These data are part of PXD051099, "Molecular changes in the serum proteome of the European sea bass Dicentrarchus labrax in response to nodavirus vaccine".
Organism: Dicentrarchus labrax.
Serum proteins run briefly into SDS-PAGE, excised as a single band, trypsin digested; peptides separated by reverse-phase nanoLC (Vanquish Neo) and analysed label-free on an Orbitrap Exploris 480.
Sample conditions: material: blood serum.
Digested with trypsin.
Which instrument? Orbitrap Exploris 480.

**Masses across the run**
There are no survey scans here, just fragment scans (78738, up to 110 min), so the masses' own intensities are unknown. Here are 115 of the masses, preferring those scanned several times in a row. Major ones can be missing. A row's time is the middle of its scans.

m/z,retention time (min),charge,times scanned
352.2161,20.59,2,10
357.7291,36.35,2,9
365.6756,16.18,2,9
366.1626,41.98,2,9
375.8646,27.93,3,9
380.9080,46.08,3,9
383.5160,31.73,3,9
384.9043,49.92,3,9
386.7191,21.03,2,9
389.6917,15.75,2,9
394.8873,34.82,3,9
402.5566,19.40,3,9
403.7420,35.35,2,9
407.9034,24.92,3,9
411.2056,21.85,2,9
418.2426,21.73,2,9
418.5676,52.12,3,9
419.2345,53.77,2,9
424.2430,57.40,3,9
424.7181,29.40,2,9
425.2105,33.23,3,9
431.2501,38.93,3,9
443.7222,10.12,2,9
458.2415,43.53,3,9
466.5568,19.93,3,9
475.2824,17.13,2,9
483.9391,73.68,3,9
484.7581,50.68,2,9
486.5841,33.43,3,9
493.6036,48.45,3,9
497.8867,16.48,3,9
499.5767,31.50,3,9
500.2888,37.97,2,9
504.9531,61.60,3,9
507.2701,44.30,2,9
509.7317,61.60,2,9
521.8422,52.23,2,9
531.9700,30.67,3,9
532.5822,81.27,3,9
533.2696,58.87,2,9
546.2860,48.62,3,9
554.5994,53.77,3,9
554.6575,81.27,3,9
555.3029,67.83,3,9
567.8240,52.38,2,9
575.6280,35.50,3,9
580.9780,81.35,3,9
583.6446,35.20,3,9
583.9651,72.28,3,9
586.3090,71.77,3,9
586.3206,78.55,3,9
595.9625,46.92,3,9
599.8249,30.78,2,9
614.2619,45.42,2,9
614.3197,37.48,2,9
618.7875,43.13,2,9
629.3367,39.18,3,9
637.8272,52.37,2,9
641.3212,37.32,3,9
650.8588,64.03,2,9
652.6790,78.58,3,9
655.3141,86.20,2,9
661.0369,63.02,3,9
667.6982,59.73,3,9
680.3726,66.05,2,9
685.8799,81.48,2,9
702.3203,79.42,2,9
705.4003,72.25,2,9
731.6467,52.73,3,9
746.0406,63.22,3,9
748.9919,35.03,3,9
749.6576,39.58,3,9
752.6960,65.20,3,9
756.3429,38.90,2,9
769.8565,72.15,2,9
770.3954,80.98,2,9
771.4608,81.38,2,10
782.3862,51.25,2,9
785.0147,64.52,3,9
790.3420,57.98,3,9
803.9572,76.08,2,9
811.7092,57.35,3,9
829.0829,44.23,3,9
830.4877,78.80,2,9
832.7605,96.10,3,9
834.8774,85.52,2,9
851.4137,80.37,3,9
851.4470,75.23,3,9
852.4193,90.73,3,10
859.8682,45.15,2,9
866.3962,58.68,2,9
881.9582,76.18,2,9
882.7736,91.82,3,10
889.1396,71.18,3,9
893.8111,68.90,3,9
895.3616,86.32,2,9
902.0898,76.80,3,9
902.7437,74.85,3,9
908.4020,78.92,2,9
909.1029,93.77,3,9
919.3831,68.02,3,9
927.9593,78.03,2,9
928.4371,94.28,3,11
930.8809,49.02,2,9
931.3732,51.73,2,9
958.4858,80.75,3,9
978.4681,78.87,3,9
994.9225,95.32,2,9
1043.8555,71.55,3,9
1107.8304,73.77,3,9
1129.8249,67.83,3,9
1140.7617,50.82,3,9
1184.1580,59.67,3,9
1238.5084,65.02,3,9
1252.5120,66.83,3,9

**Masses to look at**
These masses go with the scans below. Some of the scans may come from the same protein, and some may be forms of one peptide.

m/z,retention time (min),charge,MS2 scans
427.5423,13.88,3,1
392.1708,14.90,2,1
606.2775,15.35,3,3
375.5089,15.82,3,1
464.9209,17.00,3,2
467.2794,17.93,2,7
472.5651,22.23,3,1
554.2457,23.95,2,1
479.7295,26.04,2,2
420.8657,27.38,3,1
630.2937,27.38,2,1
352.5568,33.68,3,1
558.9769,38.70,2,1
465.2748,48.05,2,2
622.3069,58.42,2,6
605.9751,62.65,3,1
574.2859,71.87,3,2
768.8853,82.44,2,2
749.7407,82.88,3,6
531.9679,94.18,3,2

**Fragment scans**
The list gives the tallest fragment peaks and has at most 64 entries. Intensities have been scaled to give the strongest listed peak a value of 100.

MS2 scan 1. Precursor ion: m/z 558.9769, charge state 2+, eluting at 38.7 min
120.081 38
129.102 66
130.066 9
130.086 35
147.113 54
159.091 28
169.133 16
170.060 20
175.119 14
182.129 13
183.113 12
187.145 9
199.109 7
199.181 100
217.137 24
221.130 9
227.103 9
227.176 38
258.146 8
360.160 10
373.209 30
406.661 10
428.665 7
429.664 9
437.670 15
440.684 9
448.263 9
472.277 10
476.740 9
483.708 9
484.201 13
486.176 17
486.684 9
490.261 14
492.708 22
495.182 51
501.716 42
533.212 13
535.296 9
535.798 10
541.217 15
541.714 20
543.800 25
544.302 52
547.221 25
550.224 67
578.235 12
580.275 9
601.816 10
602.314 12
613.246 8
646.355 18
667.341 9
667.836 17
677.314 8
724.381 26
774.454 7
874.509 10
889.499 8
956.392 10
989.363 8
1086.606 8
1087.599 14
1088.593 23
Peaks accounted for: -
Call: no confident match

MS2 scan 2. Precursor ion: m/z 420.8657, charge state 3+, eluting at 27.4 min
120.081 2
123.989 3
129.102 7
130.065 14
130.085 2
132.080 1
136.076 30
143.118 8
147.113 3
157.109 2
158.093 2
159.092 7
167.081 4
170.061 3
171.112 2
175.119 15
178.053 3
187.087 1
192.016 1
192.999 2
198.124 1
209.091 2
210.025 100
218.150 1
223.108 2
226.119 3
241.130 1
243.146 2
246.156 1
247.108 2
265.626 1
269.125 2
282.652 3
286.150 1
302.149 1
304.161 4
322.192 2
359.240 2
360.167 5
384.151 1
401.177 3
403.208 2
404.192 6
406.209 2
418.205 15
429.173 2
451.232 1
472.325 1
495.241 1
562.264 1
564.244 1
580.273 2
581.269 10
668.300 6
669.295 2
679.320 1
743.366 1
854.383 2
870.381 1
Peaks accounted for: imm Y at 136.076, y1 at 175.119, y3 at 418.205, y4 at 581.269, imm W at 159.092, y5 at 668.300, y2 at 304.161, y3-NH3 at 401.177, b2-NH3 at 226.119, y1-NH3 at 158.093, b3 at 406.209, b2 at 243.146, y1-H2O at 157.109, y6 at 854.383, b5 at 679.320, y4-NH3 at 564.244, y2-H2O at 286.150
Call: NKYWSYNER selected as M+1
Probability: 0.99
Lower-ranked matches: nothing close
Source protein: Matrix metallopeptidase 30 (mmp30, A0A8C4EDA1)

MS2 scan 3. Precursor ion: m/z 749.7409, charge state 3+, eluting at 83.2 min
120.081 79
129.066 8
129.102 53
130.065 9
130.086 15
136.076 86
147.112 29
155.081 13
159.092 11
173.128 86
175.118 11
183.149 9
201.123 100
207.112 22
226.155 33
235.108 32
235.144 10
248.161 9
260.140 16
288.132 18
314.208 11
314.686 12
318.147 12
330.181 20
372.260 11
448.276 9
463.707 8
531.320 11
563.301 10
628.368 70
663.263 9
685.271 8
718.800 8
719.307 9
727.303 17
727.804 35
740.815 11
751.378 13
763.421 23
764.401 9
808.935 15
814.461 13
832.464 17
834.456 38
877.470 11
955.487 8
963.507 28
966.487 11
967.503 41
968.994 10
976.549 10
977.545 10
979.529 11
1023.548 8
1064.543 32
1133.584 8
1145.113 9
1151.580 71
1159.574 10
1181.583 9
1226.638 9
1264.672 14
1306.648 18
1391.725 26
Peaks accounted for: b2 at 201.123, a2 at 173.128, imm Y at 136.076, imm F at 120.081, y6 at 628.368, y1-H2O at 129.102, y18^2+ at 967.503, internal PK at 226.155, y1 at 147.112, y13 at 1391.725, y8 at 832.464, y15^2+ at 808.935, y1-NH3 at 130.086, y8-H2O at 814.461, internal PG at 155.081, internal PGY at 318.147, y6^2+ at 314.686, y9 at 979.529, b3 at 314.208, y5 at 531.320, y11 at 1181.583, y2 at 248.161
Call: TVLPGYPKPLSDFGFPPSVTK
Probability: 0.99
Lower-ranked matches: nothing close
Source protein: Matrix metallopeptidase 30 (mmp30, A0A8C4EDA1)
Likely also present: FSISTEASLDSTLK, 2+, precursor 749.88. Ions: b2 at 235.108, y4 at 448.276, y5 at 563.301, y7 at 763.421, y8 at 834.456, y10 at 1064.543, y11 at 1151.580

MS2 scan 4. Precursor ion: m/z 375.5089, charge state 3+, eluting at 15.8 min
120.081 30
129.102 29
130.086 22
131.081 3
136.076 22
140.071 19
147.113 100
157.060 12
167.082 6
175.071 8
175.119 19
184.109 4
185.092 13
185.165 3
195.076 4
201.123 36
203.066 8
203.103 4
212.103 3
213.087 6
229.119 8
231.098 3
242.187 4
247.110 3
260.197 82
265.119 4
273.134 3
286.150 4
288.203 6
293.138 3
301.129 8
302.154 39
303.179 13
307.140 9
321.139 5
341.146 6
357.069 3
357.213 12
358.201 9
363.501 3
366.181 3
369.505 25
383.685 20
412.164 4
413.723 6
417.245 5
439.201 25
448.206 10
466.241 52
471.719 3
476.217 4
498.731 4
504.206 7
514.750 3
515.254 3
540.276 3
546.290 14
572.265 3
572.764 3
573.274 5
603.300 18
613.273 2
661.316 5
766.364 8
Peaks accounted for: y3 at 466.241, y4^2+ at 302.154, precursor-H2O^3+ at 369.505, y6-H2O^2+ at 439.201, imm Y at 136.076, y5^2+ at 383.685, y1 at 175.119, y4 at 603.300, y2 at 303.179, y6^2+ at 448.206, y5 at 766.364, b4-H2O at 504.206, b3-H2O at 341.146, b2-NH3 at 213.087, b5-H2O^2+ at 321.139, y7^2+ at 498.731, y2-NH3 at 286.150, b2-H2O at 212.103
Call: QTEYHYQR
Probability: 0.99
Lower-ranked matches: nothing close
Source protein: Matrix metallopeptidase 30 (mmp30, A0A8C4EDA1)

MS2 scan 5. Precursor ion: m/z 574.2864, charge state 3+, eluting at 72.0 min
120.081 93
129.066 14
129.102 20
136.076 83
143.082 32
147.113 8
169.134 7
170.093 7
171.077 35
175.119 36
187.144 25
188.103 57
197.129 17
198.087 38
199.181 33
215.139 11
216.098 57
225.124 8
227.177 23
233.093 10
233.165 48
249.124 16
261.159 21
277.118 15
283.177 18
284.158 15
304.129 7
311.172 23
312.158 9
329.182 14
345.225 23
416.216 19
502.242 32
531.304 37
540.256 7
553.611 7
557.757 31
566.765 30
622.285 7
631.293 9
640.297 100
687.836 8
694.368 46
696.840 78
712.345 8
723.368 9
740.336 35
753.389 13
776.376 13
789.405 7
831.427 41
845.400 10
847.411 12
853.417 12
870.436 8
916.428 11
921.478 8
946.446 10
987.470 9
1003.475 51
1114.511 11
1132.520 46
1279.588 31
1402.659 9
Peaks accounted for: y10^2+ at 640.297, imm F at 120.081, imm Y at 136.076, y11^2+ at 696.840, b2 at 216.098, a2 at 188.103, y8 at 1003.475, internal LF-CO at 233.165, y5 at 694.368, y9 at 1132.520, y6 at 831.427, b2-H2O at 198.087, y4 at 531.304, y1 at 175.119, internal IL-CO at 199.181, y8^2+ at 502.242, y9-H2O^2+ at 557.757, y10 at 1279.588, y9^2+ at 566.765, internal TI-CO at 187.144, internal IL at 227.177, y3 at 345.225, b3-H2O at 311.172, internal LF at 261.159, y6^2+ at 416.216, internal TI-H2O at 197.129, internal FE-CO at 249.124, internal FE at 277.118, b3 at 329.182, internal TI at 215.139, y9-H2O at 1114.511, y7 at 946.446, b3-NH3 at 312.158, y10-H2O^2+ at 631.293, y11-H2O^2+ at 687.836
Call: NTILFEGDHYWGIR
Probability: 0.99
Lower-ranked matches: nothing close
Source protein: Matrix metallopeptidase 30 (mmp30, A0A8C4EDA1)

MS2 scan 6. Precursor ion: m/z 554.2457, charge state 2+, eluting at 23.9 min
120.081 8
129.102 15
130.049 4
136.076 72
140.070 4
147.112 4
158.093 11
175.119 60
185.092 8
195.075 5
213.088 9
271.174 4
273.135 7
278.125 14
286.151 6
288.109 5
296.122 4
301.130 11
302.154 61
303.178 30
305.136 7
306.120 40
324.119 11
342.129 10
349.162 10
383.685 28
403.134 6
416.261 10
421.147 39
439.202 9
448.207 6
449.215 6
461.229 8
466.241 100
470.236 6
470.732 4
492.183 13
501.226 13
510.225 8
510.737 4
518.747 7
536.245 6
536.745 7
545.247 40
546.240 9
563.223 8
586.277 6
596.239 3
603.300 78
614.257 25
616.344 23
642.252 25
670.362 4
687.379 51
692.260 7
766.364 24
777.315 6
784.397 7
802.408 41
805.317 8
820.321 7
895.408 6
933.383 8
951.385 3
Compared with scan 4, the neutral mass is about 17.03 Da lighter. Recurring here: that scan's y1, y2, y3, y4, y4^2+, y5, y5^2+ and y6^2+.
Peaks accounted for: y3 at 466.241, y4 at 603.300, imm Y at 136.076, y4^2+ at 302.154, y1 at 175.119, precursor-H2O^2+ at 545.247, y2 at 303.178, y5^2+ at 383.685, b5 at 642.252, a5 at 614.257, y5 at 766.364, internal YH at 301.130, y1-NH3 at 158.093, b3-H2O at 324.119, b3 at 342.129, y6-H2O^2+ at 439.202, b2 at 213.088, a2 at 185.092, b6 at 805.317, b7 at 933.383, internal YH-CO at 273.135, y3-NH3 at 449.215, y4-NH3 at 586.277, y6 at 895.408, y2-NH3 at 286.151, y6^2+ at 448.207, b2-H2O at 195.075
Call: (pyro)-QTEYHYQR
Probability: 0.99
Lower-ranked matches: nothing close
Source protein: Matrix metallopeptidase 30 (mmp30, A0A8C4EDA1)

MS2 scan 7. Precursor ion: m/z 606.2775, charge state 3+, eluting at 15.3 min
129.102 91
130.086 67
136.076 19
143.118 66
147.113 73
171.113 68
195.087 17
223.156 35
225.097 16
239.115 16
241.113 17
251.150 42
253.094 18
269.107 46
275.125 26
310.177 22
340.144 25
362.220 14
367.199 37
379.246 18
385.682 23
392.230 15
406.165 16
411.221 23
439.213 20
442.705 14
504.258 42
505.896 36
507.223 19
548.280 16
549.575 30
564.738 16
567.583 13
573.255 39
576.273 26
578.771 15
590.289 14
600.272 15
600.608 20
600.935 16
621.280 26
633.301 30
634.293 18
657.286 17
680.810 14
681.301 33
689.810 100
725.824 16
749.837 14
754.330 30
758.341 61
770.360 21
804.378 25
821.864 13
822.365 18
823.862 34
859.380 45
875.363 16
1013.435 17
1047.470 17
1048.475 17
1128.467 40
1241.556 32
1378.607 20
Peaks accounted for: y1-H2O at 129.102, y1 at 147.113, y1-NH3 at 130.086, y4 at 504.258, y9 at 1128.467, y3 at 367.199, b13^2+ at 754.330, y5 at 633.301, b7 at 804.378, internal AMH at 340.144, y6^2+ at 385.682, y2 at 310.177, y6 at 770.360, precursor-NH3^3+ at 600.608, imm Y at 136.076, y8^2+ at 507.223, b11^2+ at 657.286, b9 isotope at 1048.475, b9 at 1047.470, y8 at 1013.435, internal MHH at 406.165, b12^2+ at 725.824, y9^2+ at 564.738, precursor-H2O^3+ at 600.272, y7^2+ at 442.705, b5 at 590.289
Call: LAMHHVDENHEHGYK
Probability: 0.75
Lower-ranked matches: none of these (0.25)

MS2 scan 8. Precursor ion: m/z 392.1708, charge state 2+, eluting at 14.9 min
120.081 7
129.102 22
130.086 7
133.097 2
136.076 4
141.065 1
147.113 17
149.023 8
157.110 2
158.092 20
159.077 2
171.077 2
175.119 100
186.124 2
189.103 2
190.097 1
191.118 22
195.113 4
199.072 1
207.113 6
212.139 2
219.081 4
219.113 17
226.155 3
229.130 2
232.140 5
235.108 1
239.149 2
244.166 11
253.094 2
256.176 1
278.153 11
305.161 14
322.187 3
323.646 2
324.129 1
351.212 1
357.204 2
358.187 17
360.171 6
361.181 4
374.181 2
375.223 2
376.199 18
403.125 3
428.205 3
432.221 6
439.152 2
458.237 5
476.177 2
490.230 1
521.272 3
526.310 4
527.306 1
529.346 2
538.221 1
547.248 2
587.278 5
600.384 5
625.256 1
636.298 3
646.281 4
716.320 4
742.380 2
Peaks accounted for: y1-H2O at 129.102, y1 at 147.113, y2 at 244.166, y1-NH3 at 130.086, precursor-CH4SO^2+ at 360.171, imm Y at 136.076, y5 at 521.272, y2-H2O at 226.155, y6 at 636.298, b5-CH4SO at 476.177, b2-CH4SO at 199.072
Call: M(ox)DGGYPK
Probability: 0.90
Lower-ranked matches: nothing close
Source protein: Matrix metallopeptidase 30 (mmp30, A0A8C4EDA1)

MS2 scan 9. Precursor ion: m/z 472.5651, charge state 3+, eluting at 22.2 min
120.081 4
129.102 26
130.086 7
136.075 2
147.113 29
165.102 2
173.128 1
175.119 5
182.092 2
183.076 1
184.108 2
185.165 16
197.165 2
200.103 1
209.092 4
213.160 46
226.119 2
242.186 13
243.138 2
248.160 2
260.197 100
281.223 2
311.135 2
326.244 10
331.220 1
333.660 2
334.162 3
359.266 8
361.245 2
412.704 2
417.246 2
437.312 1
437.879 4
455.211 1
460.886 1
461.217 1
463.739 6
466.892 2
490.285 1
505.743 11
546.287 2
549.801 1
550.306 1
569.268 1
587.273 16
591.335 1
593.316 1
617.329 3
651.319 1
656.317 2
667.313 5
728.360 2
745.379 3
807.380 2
Peaks accounted for: y8^2+ at 587.273, y7^2+ at 505.743, y1 at 175.119, precursor-NH3^3+ at 466.892, b2-NH3 at 226.119, imm Y at 136.075, y6-NH3 at 807.380, y6^2+ at 412.704, y9^2+ at 651.319, y2 at 331.220
Call: NKYWSYNERR
Probability: 0.90
Lower-ranked matches: nothing close
Source protein: Matrix metallopeptidase 30 (mmp30, A0A8C4EDA1)

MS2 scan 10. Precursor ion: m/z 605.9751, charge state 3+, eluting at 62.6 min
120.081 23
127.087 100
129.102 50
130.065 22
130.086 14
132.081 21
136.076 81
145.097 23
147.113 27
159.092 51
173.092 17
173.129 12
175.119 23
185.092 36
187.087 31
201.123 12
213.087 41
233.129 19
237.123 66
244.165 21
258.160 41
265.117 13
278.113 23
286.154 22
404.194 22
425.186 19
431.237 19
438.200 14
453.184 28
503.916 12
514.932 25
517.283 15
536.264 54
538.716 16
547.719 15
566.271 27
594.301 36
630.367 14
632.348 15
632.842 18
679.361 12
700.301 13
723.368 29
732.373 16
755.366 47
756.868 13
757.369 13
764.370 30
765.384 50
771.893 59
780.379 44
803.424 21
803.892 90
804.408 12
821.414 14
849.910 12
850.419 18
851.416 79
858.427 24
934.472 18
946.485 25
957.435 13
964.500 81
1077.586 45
Peaks accounted for: -
Call: no confident match

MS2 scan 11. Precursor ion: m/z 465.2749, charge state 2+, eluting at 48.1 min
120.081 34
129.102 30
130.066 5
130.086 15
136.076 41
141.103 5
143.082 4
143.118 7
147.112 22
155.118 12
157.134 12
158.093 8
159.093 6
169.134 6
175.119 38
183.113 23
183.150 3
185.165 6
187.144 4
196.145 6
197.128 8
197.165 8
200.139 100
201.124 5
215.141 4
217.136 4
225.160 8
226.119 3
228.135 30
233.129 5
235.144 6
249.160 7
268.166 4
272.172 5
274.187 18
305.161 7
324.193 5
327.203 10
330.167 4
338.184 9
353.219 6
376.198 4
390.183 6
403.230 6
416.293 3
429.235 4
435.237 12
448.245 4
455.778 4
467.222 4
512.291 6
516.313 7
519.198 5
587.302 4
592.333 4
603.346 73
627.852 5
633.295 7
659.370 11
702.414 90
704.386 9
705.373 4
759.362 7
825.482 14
Peaks accounted for: a2 at 200.139, y6 at 702.414, y5 at 603.346, y1 at 175.119, b2 at 228.135, internal SL-H2O at 183.113, y2 at 274.187, b3 at 327.203, y1-NH3 at 158.093, y4 at 516.313, y3 at 403.230, internal SL at 201.124, internal VSLE at 429.235, internal SLE at 330.167
Call: NLVSLEVR
Probability: 0.99
Lower-ranked matches: nothing close
Source protein: Immunoglobulin heavy variable 1-4 (A0A8P4G9R3)

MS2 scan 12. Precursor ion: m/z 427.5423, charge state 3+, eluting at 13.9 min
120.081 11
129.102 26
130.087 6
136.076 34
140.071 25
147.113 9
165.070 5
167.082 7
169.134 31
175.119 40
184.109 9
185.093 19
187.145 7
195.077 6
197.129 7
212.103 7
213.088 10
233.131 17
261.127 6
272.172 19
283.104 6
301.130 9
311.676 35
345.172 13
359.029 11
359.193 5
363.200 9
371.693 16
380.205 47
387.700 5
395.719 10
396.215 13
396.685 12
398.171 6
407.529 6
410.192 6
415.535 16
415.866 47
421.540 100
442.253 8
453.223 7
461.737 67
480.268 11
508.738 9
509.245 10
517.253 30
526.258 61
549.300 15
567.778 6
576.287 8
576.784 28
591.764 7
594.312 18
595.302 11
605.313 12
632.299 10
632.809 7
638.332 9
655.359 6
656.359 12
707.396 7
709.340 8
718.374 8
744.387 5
Against scan 4, this peptide measures about 156.10 Da heavier. The peaks in common include scan 4's y1. Moved by the same mass, divided by the ion's charge: scan 4's y4^2+ to 380.205 (y5^2+ here), y5^2+ to 461.737 (y6^2+ here), y6^2+ to 526.258 (y7^2+ here), y7^2+ to 576.784 (y8^2+ here).
Peaks accounted for: precursor-H2O^3+ at 421.540, y6^2+ at 461.737, y7^2+ at 526.258, y5^2+ at 380.205, y1 at 175.119, y4^2+ at 311.676, imm Y at 136.076, y7-H2O^2+ at 517.253, y8^2+ at 576.784, y5-NH3^2+ at 371.693, y4-NH3 at 605.313, b2-NH3 at 213.088, internal YH at 301.130, y3-NH3 at 442.253, y6-NH3^2+ at 453.223, b2-H2O at 212.103, y8-H2O^2+ at 567.778
Call: QTEYHYQRR
Probability: 0.99
Lower-ranked matches: nothing close
Source protein: Matrix metallopeptidase 30 (mmp30, A0A8C4EDA1)

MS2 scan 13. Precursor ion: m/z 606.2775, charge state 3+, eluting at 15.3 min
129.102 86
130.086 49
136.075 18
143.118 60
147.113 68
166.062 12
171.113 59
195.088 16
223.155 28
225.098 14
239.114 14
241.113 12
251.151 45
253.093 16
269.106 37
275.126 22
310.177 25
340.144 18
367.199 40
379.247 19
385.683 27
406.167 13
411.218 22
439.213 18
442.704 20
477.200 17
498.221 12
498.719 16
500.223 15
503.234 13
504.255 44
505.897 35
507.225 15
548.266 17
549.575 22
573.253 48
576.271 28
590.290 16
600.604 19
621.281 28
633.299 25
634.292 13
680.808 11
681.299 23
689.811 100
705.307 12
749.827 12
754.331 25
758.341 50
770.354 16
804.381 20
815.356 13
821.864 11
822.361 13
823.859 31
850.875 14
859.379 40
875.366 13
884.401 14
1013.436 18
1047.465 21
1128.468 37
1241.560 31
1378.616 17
Peaks accounted for: y1-H2O at 129.102, y1 at 147.113, y1-NH3 at 130.086, y4 at 504.255, y3 at 367.199, y9 at 1128.468, y6^2+ at 385.683, b13^2+ at 754.331, y2 at 310.177, y5 at 633.299, b9 at 1047.465, b7 at 804.381, y7^2+ at 442.704, precursor-NH3^3+ at 600.604, internal AMH at 340.144, y8 at 1013.436, imm Y at 136.075, internal AMHH at 477.200, b5 at 590.290, y6 at 770.354, y8^2+ at 507.225, y7 at 884.401, internal MHH at 406.167, y8-H2O^2+ at 498.221
Call: LAMHHVDENHEHGYK
Probability: 0.75
Lower-ranked matches: none of these (0.25)

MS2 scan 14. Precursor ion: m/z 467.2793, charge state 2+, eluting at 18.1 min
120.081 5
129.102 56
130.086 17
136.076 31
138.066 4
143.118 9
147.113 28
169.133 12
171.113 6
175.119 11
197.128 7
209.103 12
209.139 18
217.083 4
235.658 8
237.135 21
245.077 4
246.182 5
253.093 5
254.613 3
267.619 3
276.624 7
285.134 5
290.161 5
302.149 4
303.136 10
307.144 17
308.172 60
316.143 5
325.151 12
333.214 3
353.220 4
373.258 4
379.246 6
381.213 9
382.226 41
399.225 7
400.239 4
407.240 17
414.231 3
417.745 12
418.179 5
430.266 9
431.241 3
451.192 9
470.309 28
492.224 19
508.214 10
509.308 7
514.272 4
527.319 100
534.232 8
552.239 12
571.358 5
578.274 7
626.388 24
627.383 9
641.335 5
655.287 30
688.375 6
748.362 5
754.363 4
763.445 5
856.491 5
Peaks accounted for: y5 at 527.319, internal HGL at 308.172, y1-H2O at 129.102, y1 at 147.113, b2 at 237.135, a2 at 209.139, y1-NH3 at 130.086, b4 at 407.240, y8^2+ at 417.745, internal PPVS at 381.213, y4 at 430.266, y5-H2O at 509.308, a4 at 379.246, y3 at 333.214
Call: VHGLPPVSK
Probability: 0.95
Lower-ranked matches: nothing close
Source protein: Coiled-coil domain containing 80 like 2 (ccdc80l2, A0A8C4HVE1)
Likely also present: KFHKGEVTPVVR, 3+, precursor 466.27. Ions: y1 at 175.119, y3 at 373.258, y4 at 470.309, y5 at 571.358, y8 at 856.491

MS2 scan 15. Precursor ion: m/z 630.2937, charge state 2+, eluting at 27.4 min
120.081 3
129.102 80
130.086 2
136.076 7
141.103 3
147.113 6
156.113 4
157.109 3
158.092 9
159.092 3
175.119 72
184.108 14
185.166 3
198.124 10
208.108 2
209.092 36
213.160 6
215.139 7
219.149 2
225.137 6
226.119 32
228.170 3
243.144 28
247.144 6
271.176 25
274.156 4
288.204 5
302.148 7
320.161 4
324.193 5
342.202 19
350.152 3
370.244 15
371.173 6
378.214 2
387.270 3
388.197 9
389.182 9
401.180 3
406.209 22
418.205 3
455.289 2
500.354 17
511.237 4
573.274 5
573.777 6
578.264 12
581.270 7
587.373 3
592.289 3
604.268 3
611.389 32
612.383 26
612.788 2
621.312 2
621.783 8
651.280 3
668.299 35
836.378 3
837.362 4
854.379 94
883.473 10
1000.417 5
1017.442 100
Peaks accounted for: y7 at 1017.442, y6 at 854.379, y1 at 175.119, y5 at 668.299, b2-NH3 at 226.119, b2 at 243.144, b3 at 406.209, b3-NH3 at 389.182, y1-NH3 at 158.092, b3-H2O at 388.197, precursor-NH3^2+ at 621.783, imm Y at 136.076, y4 at 581.270, b2-H2O at 225.137, y8^2+ isotope at 573.777, y8^2+ at 573.274, y7-NH3 at 1000.417, y3 at 418.205, imm W at 159.092, y3-NH3 at 401.180, y1-H2O at 157.109, b4 at 592.289, internal YW at 350.152, y5-NH3 at 651.280, a3 at 378.214
Call: NKYWSYNER
Probability: 0.99
Lower-ranked matches: nothing close
Source protein: Matrix metallopeptidase 30 (mmp30, A0A8C4EDA1)

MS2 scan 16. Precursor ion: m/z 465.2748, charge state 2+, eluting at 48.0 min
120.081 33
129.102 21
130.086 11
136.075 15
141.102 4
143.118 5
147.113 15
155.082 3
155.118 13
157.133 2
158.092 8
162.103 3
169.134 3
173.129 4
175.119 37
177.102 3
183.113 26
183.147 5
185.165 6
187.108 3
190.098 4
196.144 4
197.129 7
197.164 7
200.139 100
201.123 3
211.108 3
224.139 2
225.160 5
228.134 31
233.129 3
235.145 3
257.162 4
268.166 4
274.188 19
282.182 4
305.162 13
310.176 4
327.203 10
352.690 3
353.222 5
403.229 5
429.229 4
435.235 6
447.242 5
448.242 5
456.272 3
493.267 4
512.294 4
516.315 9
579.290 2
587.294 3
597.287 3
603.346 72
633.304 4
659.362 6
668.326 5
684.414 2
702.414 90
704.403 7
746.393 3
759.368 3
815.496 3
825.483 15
The same precursor as scan 11 and at about the same time. Shared peaks include scan 11's b2, b3, y1, y2, y3, y4, y5 and y6.
Peaks accounted for: a2 at 200.139, y6 at 702.414, y5 at 603.346, y1 at 175.119, b2 at 228.134, internal SL-H2O at 183.113, y2 at 274.188, b3 at 327.203, y4 at 516.315, y1-NH3 at 158.092, y3 at 403.229, internal SL-CO at 173.129, y2-NH3 at 257.162, b3-NH3 at 310.176, precursor-H2O^2+ at 456.272, y7 at 815.496, internal SL at 201.123, b2-NH3 at 211.108, internal VS at 187.108
Call: NLVSLEVR
Probability: 0.99
Lower-ranked matches: nothing close
Source protein: Immunoglobulin heavy variable 1-4 (A0A8P4G9R3)

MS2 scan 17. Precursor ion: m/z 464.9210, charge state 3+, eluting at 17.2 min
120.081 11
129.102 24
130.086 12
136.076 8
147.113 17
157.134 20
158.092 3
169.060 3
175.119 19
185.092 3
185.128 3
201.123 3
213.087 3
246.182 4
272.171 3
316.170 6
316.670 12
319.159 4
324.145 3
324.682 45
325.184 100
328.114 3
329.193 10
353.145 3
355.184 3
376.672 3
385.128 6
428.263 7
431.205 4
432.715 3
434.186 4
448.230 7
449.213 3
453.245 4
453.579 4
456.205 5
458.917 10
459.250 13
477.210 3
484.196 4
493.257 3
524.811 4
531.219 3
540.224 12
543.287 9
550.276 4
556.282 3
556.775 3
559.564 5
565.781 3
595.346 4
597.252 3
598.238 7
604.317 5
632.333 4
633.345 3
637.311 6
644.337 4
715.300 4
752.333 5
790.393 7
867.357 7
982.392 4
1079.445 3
Peaks accounted for: -
Call: no confident match

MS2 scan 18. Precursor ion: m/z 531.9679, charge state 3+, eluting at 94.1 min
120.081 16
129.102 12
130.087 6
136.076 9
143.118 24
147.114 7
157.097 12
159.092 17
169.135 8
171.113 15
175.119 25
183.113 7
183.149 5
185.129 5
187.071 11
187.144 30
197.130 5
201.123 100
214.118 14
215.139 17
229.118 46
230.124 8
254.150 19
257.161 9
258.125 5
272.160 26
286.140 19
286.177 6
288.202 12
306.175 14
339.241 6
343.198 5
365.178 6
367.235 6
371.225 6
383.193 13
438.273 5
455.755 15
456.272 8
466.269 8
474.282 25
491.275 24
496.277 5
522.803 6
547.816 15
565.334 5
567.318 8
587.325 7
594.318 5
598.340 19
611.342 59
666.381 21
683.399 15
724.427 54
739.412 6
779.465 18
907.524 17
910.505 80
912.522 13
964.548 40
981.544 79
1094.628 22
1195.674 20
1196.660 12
Peaks accounted for: a2 at 201.123, y6 at 910.505, y7 at 981.544, y4 at 611.342, y5 at 724.427, b2 at 229.118, internal LT-CO at 187.144, internal GLT at 272.160, y3 at 474.282, y1 at 175.119, internal GL-CO at 143.118, y7^2+ at 491.275, y8 at 1094.628, b7-H2O at 666.381, y9 at 1195.674, y9^2+ at 598.340, internal GLT-H2O at 254.150, b3 at 286.140, imm W at 159.092, internal LT at 215.139, y11^2+ at 683.399, y6^2+ at 455.755, y8^2+ at 547.816, internal GL at 171.113, y4^2+ at 306.175, y2 at 288.202, internal EG at 187.071, y3-H2O at 456.272, b2 isotope at 230.124, internal TLA at 286.177, internal LT-H2O at 197.130, y4-NH3 at 594.318, internal LA at 185.129, internal AW at 258.125
Call: VEGLTLAWLHWIR
Probability: 0.99
Lower-ranked matches: nothing close
Source protein: a variant or close relative of Immunoglobulin heavy variable 1-4 (A0A8P4G9R3)
Likely also present: VGGALTVTAFK, 2+, precursor 532.31. Ions: y1 at 147.114, b2 at 157.097, b3 at 214.118, y4 at 466.269, y5 at 565.334, y7 at 779.465, y9 at 907.524, y10 at 964.548

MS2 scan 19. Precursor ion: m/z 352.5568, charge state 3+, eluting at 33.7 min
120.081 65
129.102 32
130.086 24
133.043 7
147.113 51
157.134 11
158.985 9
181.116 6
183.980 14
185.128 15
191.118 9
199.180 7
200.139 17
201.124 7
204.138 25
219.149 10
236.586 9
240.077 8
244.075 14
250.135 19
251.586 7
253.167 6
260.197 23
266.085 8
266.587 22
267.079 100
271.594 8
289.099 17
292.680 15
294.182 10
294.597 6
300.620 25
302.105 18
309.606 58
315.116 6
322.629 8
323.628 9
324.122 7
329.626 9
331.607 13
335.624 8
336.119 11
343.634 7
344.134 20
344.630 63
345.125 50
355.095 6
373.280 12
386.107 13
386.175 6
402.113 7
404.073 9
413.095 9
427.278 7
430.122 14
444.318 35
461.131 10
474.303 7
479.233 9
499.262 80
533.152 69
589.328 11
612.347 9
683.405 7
Peaks accounted for: b4 at 499.262, y1 at 147.113, y4 at 444.318, y1-H2O at 129.102, y1-NH3 at 130.086, y2 at 260.197, b4^2+ at 250.135, y3 at 373.280, b5 at 612.347, b2-NH3 at 253.167
Call: IRNDIALIK
Probability: 0.99
Lower-ranked matches: nothing close
Source protein: pancreatic elastase II (A0A8C4E337)

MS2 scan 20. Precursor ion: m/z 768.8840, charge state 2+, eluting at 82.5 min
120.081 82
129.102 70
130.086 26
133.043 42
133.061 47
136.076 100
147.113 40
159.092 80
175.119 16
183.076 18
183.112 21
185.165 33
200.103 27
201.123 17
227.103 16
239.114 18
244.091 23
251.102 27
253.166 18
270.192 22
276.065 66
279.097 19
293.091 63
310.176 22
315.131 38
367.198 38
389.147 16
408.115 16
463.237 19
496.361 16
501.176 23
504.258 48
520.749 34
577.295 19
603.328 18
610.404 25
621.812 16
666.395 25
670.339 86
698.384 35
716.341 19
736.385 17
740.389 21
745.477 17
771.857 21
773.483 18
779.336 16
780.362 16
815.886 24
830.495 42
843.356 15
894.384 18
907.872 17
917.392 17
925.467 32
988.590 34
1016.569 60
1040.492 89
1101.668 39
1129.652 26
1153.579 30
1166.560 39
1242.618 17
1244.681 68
Peaks accounted for: imm Y at 136.076, imm W at 159.092, b10 at 1244.681, y2-NH3 at 276.065, y2 at 293.091, b8 at 1016.569, y1 at 133.061, b7 at 830.495, imm C(cam) at 133.043, b9 at 1129.652, b5 at 610.404, b2 at 270.192, b2-NH3 at 253.166, internal LDC(cam) at 389.147, b4 at 496.361, y3 at 408.115
Call: RILLNYGWLDC(cam)N
Probability: 0.99
Lower-ranked matches: nothing close
Source protein: Matrix metallopeptidase 30 (mmp30, A0A8C4EDA1)

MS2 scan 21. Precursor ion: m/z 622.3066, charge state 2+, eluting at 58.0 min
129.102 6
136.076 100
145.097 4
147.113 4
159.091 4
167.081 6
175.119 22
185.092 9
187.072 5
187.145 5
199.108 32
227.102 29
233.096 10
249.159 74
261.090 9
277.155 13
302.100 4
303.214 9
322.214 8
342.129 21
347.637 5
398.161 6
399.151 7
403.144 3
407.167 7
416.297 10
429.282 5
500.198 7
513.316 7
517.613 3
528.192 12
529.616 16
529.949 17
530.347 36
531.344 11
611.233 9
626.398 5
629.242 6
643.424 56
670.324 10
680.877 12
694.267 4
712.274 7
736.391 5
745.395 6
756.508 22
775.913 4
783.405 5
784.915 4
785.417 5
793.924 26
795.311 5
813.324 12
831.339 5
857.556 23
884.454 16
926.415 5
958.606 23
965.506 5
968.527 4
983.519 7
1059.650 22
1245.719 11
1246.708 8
Peaks accounted for: -
Call: unknown
Some peaks fit a peptide that may have been co-isolated: LYPEDGETTTILNIKR, 3+, precursor 621.67. Ions: y1 at 175.119, b2 at 277.155, y2 at 303.214, y3 at 416.297, y5 at 643.424, y6 at 756.508, y7 at 857.556, y8 at 958.606, y9 at 1059.650, y11 at 1245.719

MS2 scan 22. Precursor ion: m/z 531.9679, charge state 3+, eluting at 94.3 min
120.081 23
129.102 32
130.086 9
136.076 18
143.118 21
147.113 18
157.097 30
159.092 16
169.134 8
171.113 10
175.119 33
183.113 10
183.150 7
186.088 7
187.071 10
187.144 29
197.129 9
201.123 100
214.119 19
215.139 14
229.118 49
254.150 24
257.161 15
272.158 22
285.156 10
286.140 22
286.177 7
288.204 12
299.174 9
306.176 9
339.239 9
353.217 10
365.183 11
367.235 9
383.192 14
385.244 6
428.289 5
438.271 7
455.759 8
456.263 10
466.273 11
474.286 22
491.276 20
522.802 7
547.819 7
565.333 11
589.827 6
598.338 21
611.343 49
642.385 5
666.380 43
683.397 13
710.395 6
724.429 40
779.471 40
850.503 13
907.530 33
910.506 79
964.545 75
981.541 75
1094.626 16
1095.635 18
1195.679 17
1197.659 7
The same precursor as scan 18 and at about the same time. Recurring here: scan 18's y6^2+, y7, y7^2+, y8, y8^2+, y9, y9^2+ and y11^2+.
Peaks accounted for: a2 at 201.123, y6 at 910.506, y7 at 981.541, y4 at 611.343, b2 at 229.118, b7-H2O at 666.380, y5 at 724.429, y1 at 175.119, internal LT-CO at 187.144, b3 at 286.140, y3 at 474.286, internal GL-CO at 143.118, y9^2+ at 598.338, y7^2+ at 491.276, y8 isotope at 1095.635, y9 at 1195.679, imm W at 159.092, y8 at 1094.626, internal LT at 215.139, y11^2+ at 683.397, y2 at 288.204, internal EG at 187.071, internal GL at 171.113, y4^2+ at 306.176, internal LT-H2O at 197.129, y6^2+ at 455.759, internal TLA at 286.177, y8^2+ at 547.819, y9-NH3^2+ at 589.827, b12^2+ at 710.395, internal GLTL at 385.244
Call: VEGLTLAWLHWIR
Probability: 0.99
Lower-ranked matches: nothing close
Source protein: a variant or close relative of Immunoglobulin heavy variable 1-4 (A0A8P4G9R3)
Likely also present: VGGALTVTAFK, 2+, precursor 532.31. Ions: y1 at 147.113, b2 at 157.097, b3 at 214.119, b4 at 285.156, y5 at 565.333, y7 at 779.471, y8 at 850.503, y9 at 907.530, y10 at 964.545

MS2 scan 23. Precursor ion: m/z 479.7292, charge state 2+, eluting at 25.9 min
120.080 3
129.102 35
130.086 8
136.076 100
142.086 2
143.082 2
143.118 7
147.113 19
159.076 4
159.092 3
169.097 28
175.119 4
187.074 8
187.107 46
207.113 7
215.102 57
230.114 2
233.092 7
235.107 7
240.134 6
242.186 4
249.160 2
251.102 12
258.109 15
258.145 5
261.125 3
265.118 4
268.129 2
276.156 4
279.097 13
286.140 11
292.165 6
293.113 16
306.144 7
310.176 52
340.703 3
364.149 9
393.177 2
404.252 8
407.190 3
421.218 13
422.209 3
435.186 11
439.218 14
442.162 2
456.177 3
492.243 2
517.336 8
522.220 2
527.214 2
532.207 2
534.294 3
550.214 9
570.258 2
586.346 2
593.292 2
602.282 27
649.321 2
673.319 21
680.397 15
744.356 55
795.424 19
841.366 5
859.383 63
Peaks accounted for: imm Y at 136.076, y7 at 859.383, b2 at 215.102, y6 at 744.356, y2 at 310.176, a2 at 187.107, y1-H2O at 129.102, y4 at 602.282, y5 at 673.319, y1 at 147.113, internal YE at 293.113, internal DAA at 258.109, y3 at 439.218, b3 at 286.140, internal AAYE at 435.186, internal AYE at 364.149, y1-NH3 at 130.086, internal AY-CO at 207.113, internal AAY at 306.144, internal AY at 235.107, y2-H2O at 292.165, a3 at 258.145, y7-H2O at 841.366, internal YE-CO at 265.118, internal YEY at 456.177, internal AA at 143.082, b3-H2O at 268.129, internal AYEY at 527.214
Call: VDAAYEYK
Probability: 0.99
Lower-ranked matches: nothing close
Source protein: Matrix metallopeptidase 30 (mmp30, A0A8C4EDA1)

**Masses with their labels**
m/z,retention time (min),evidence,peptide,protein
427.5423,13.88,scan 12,QTEYHYQRR,mmp30
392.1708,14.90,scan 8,M(ox)DGGYPK,mmp30
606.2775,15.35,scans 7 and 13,LAMHHVDENHEHGYK (uncertain),-
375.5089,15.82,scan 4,QTEYHYQR,mmp30
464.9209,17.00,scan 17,not assigned,-
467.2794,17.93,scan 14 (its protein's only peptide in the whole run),VHGLPPVSK,ccdc80l2 (rests on one peptide)
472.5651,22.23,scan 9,NKYWSYNERR,mmp30
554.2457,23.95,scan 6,(pyro)-QTEYHYQR,mmp30
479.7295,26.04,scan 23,VDAAYEYK,mmp30
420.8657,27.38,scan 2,NKYWSYNER selected as M+1,mmp30
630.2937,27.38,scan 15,NKYWSYNER,mmp30
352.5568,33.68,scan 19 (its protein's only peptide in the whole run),IRNDIALIK,pancreatic elastase II (A0A8C4E337) (rests on one peptide)
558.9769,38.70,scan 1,not assigned,-
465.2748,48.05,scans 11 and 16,NLVSLEVR,Immunoglobulin heavy variable 1-4 (A0A8P4G9R3)
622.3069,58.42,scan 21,not assigned,-
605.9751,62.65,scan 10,not assigned,-
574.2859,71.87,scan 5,NTILFEGDHYWGIR,mmp30
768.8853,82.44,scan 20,RILLNYGWLDC(cam)N,mmp30
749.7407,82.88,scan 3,TVLPGYPKPLSDFGFPPSVTK,mmp30
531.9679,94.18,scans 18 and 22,VEGLTLAWLHWIR,a variant or close relative of Immunoglobulin heavy variable 1-4 (A0A8P4G9R3)

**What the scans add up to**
- Scans 2, 3, 4, 5, 6, 8, 9, 12, 15, 20 and 23: 9 peptides of Matrix metallopeptidase 30 (mmp30, A0A8C4EDA1). These scans cover residues 355-376, 379-399, 418-427, 430-436, 467-475 and 479-490 of its 490 residues.
- Scans 11, 16, 18 and 22: 2 peptides of Immunoglobulin heavy variable 1-4 (A0A8P4G9R3) or of its close relatives.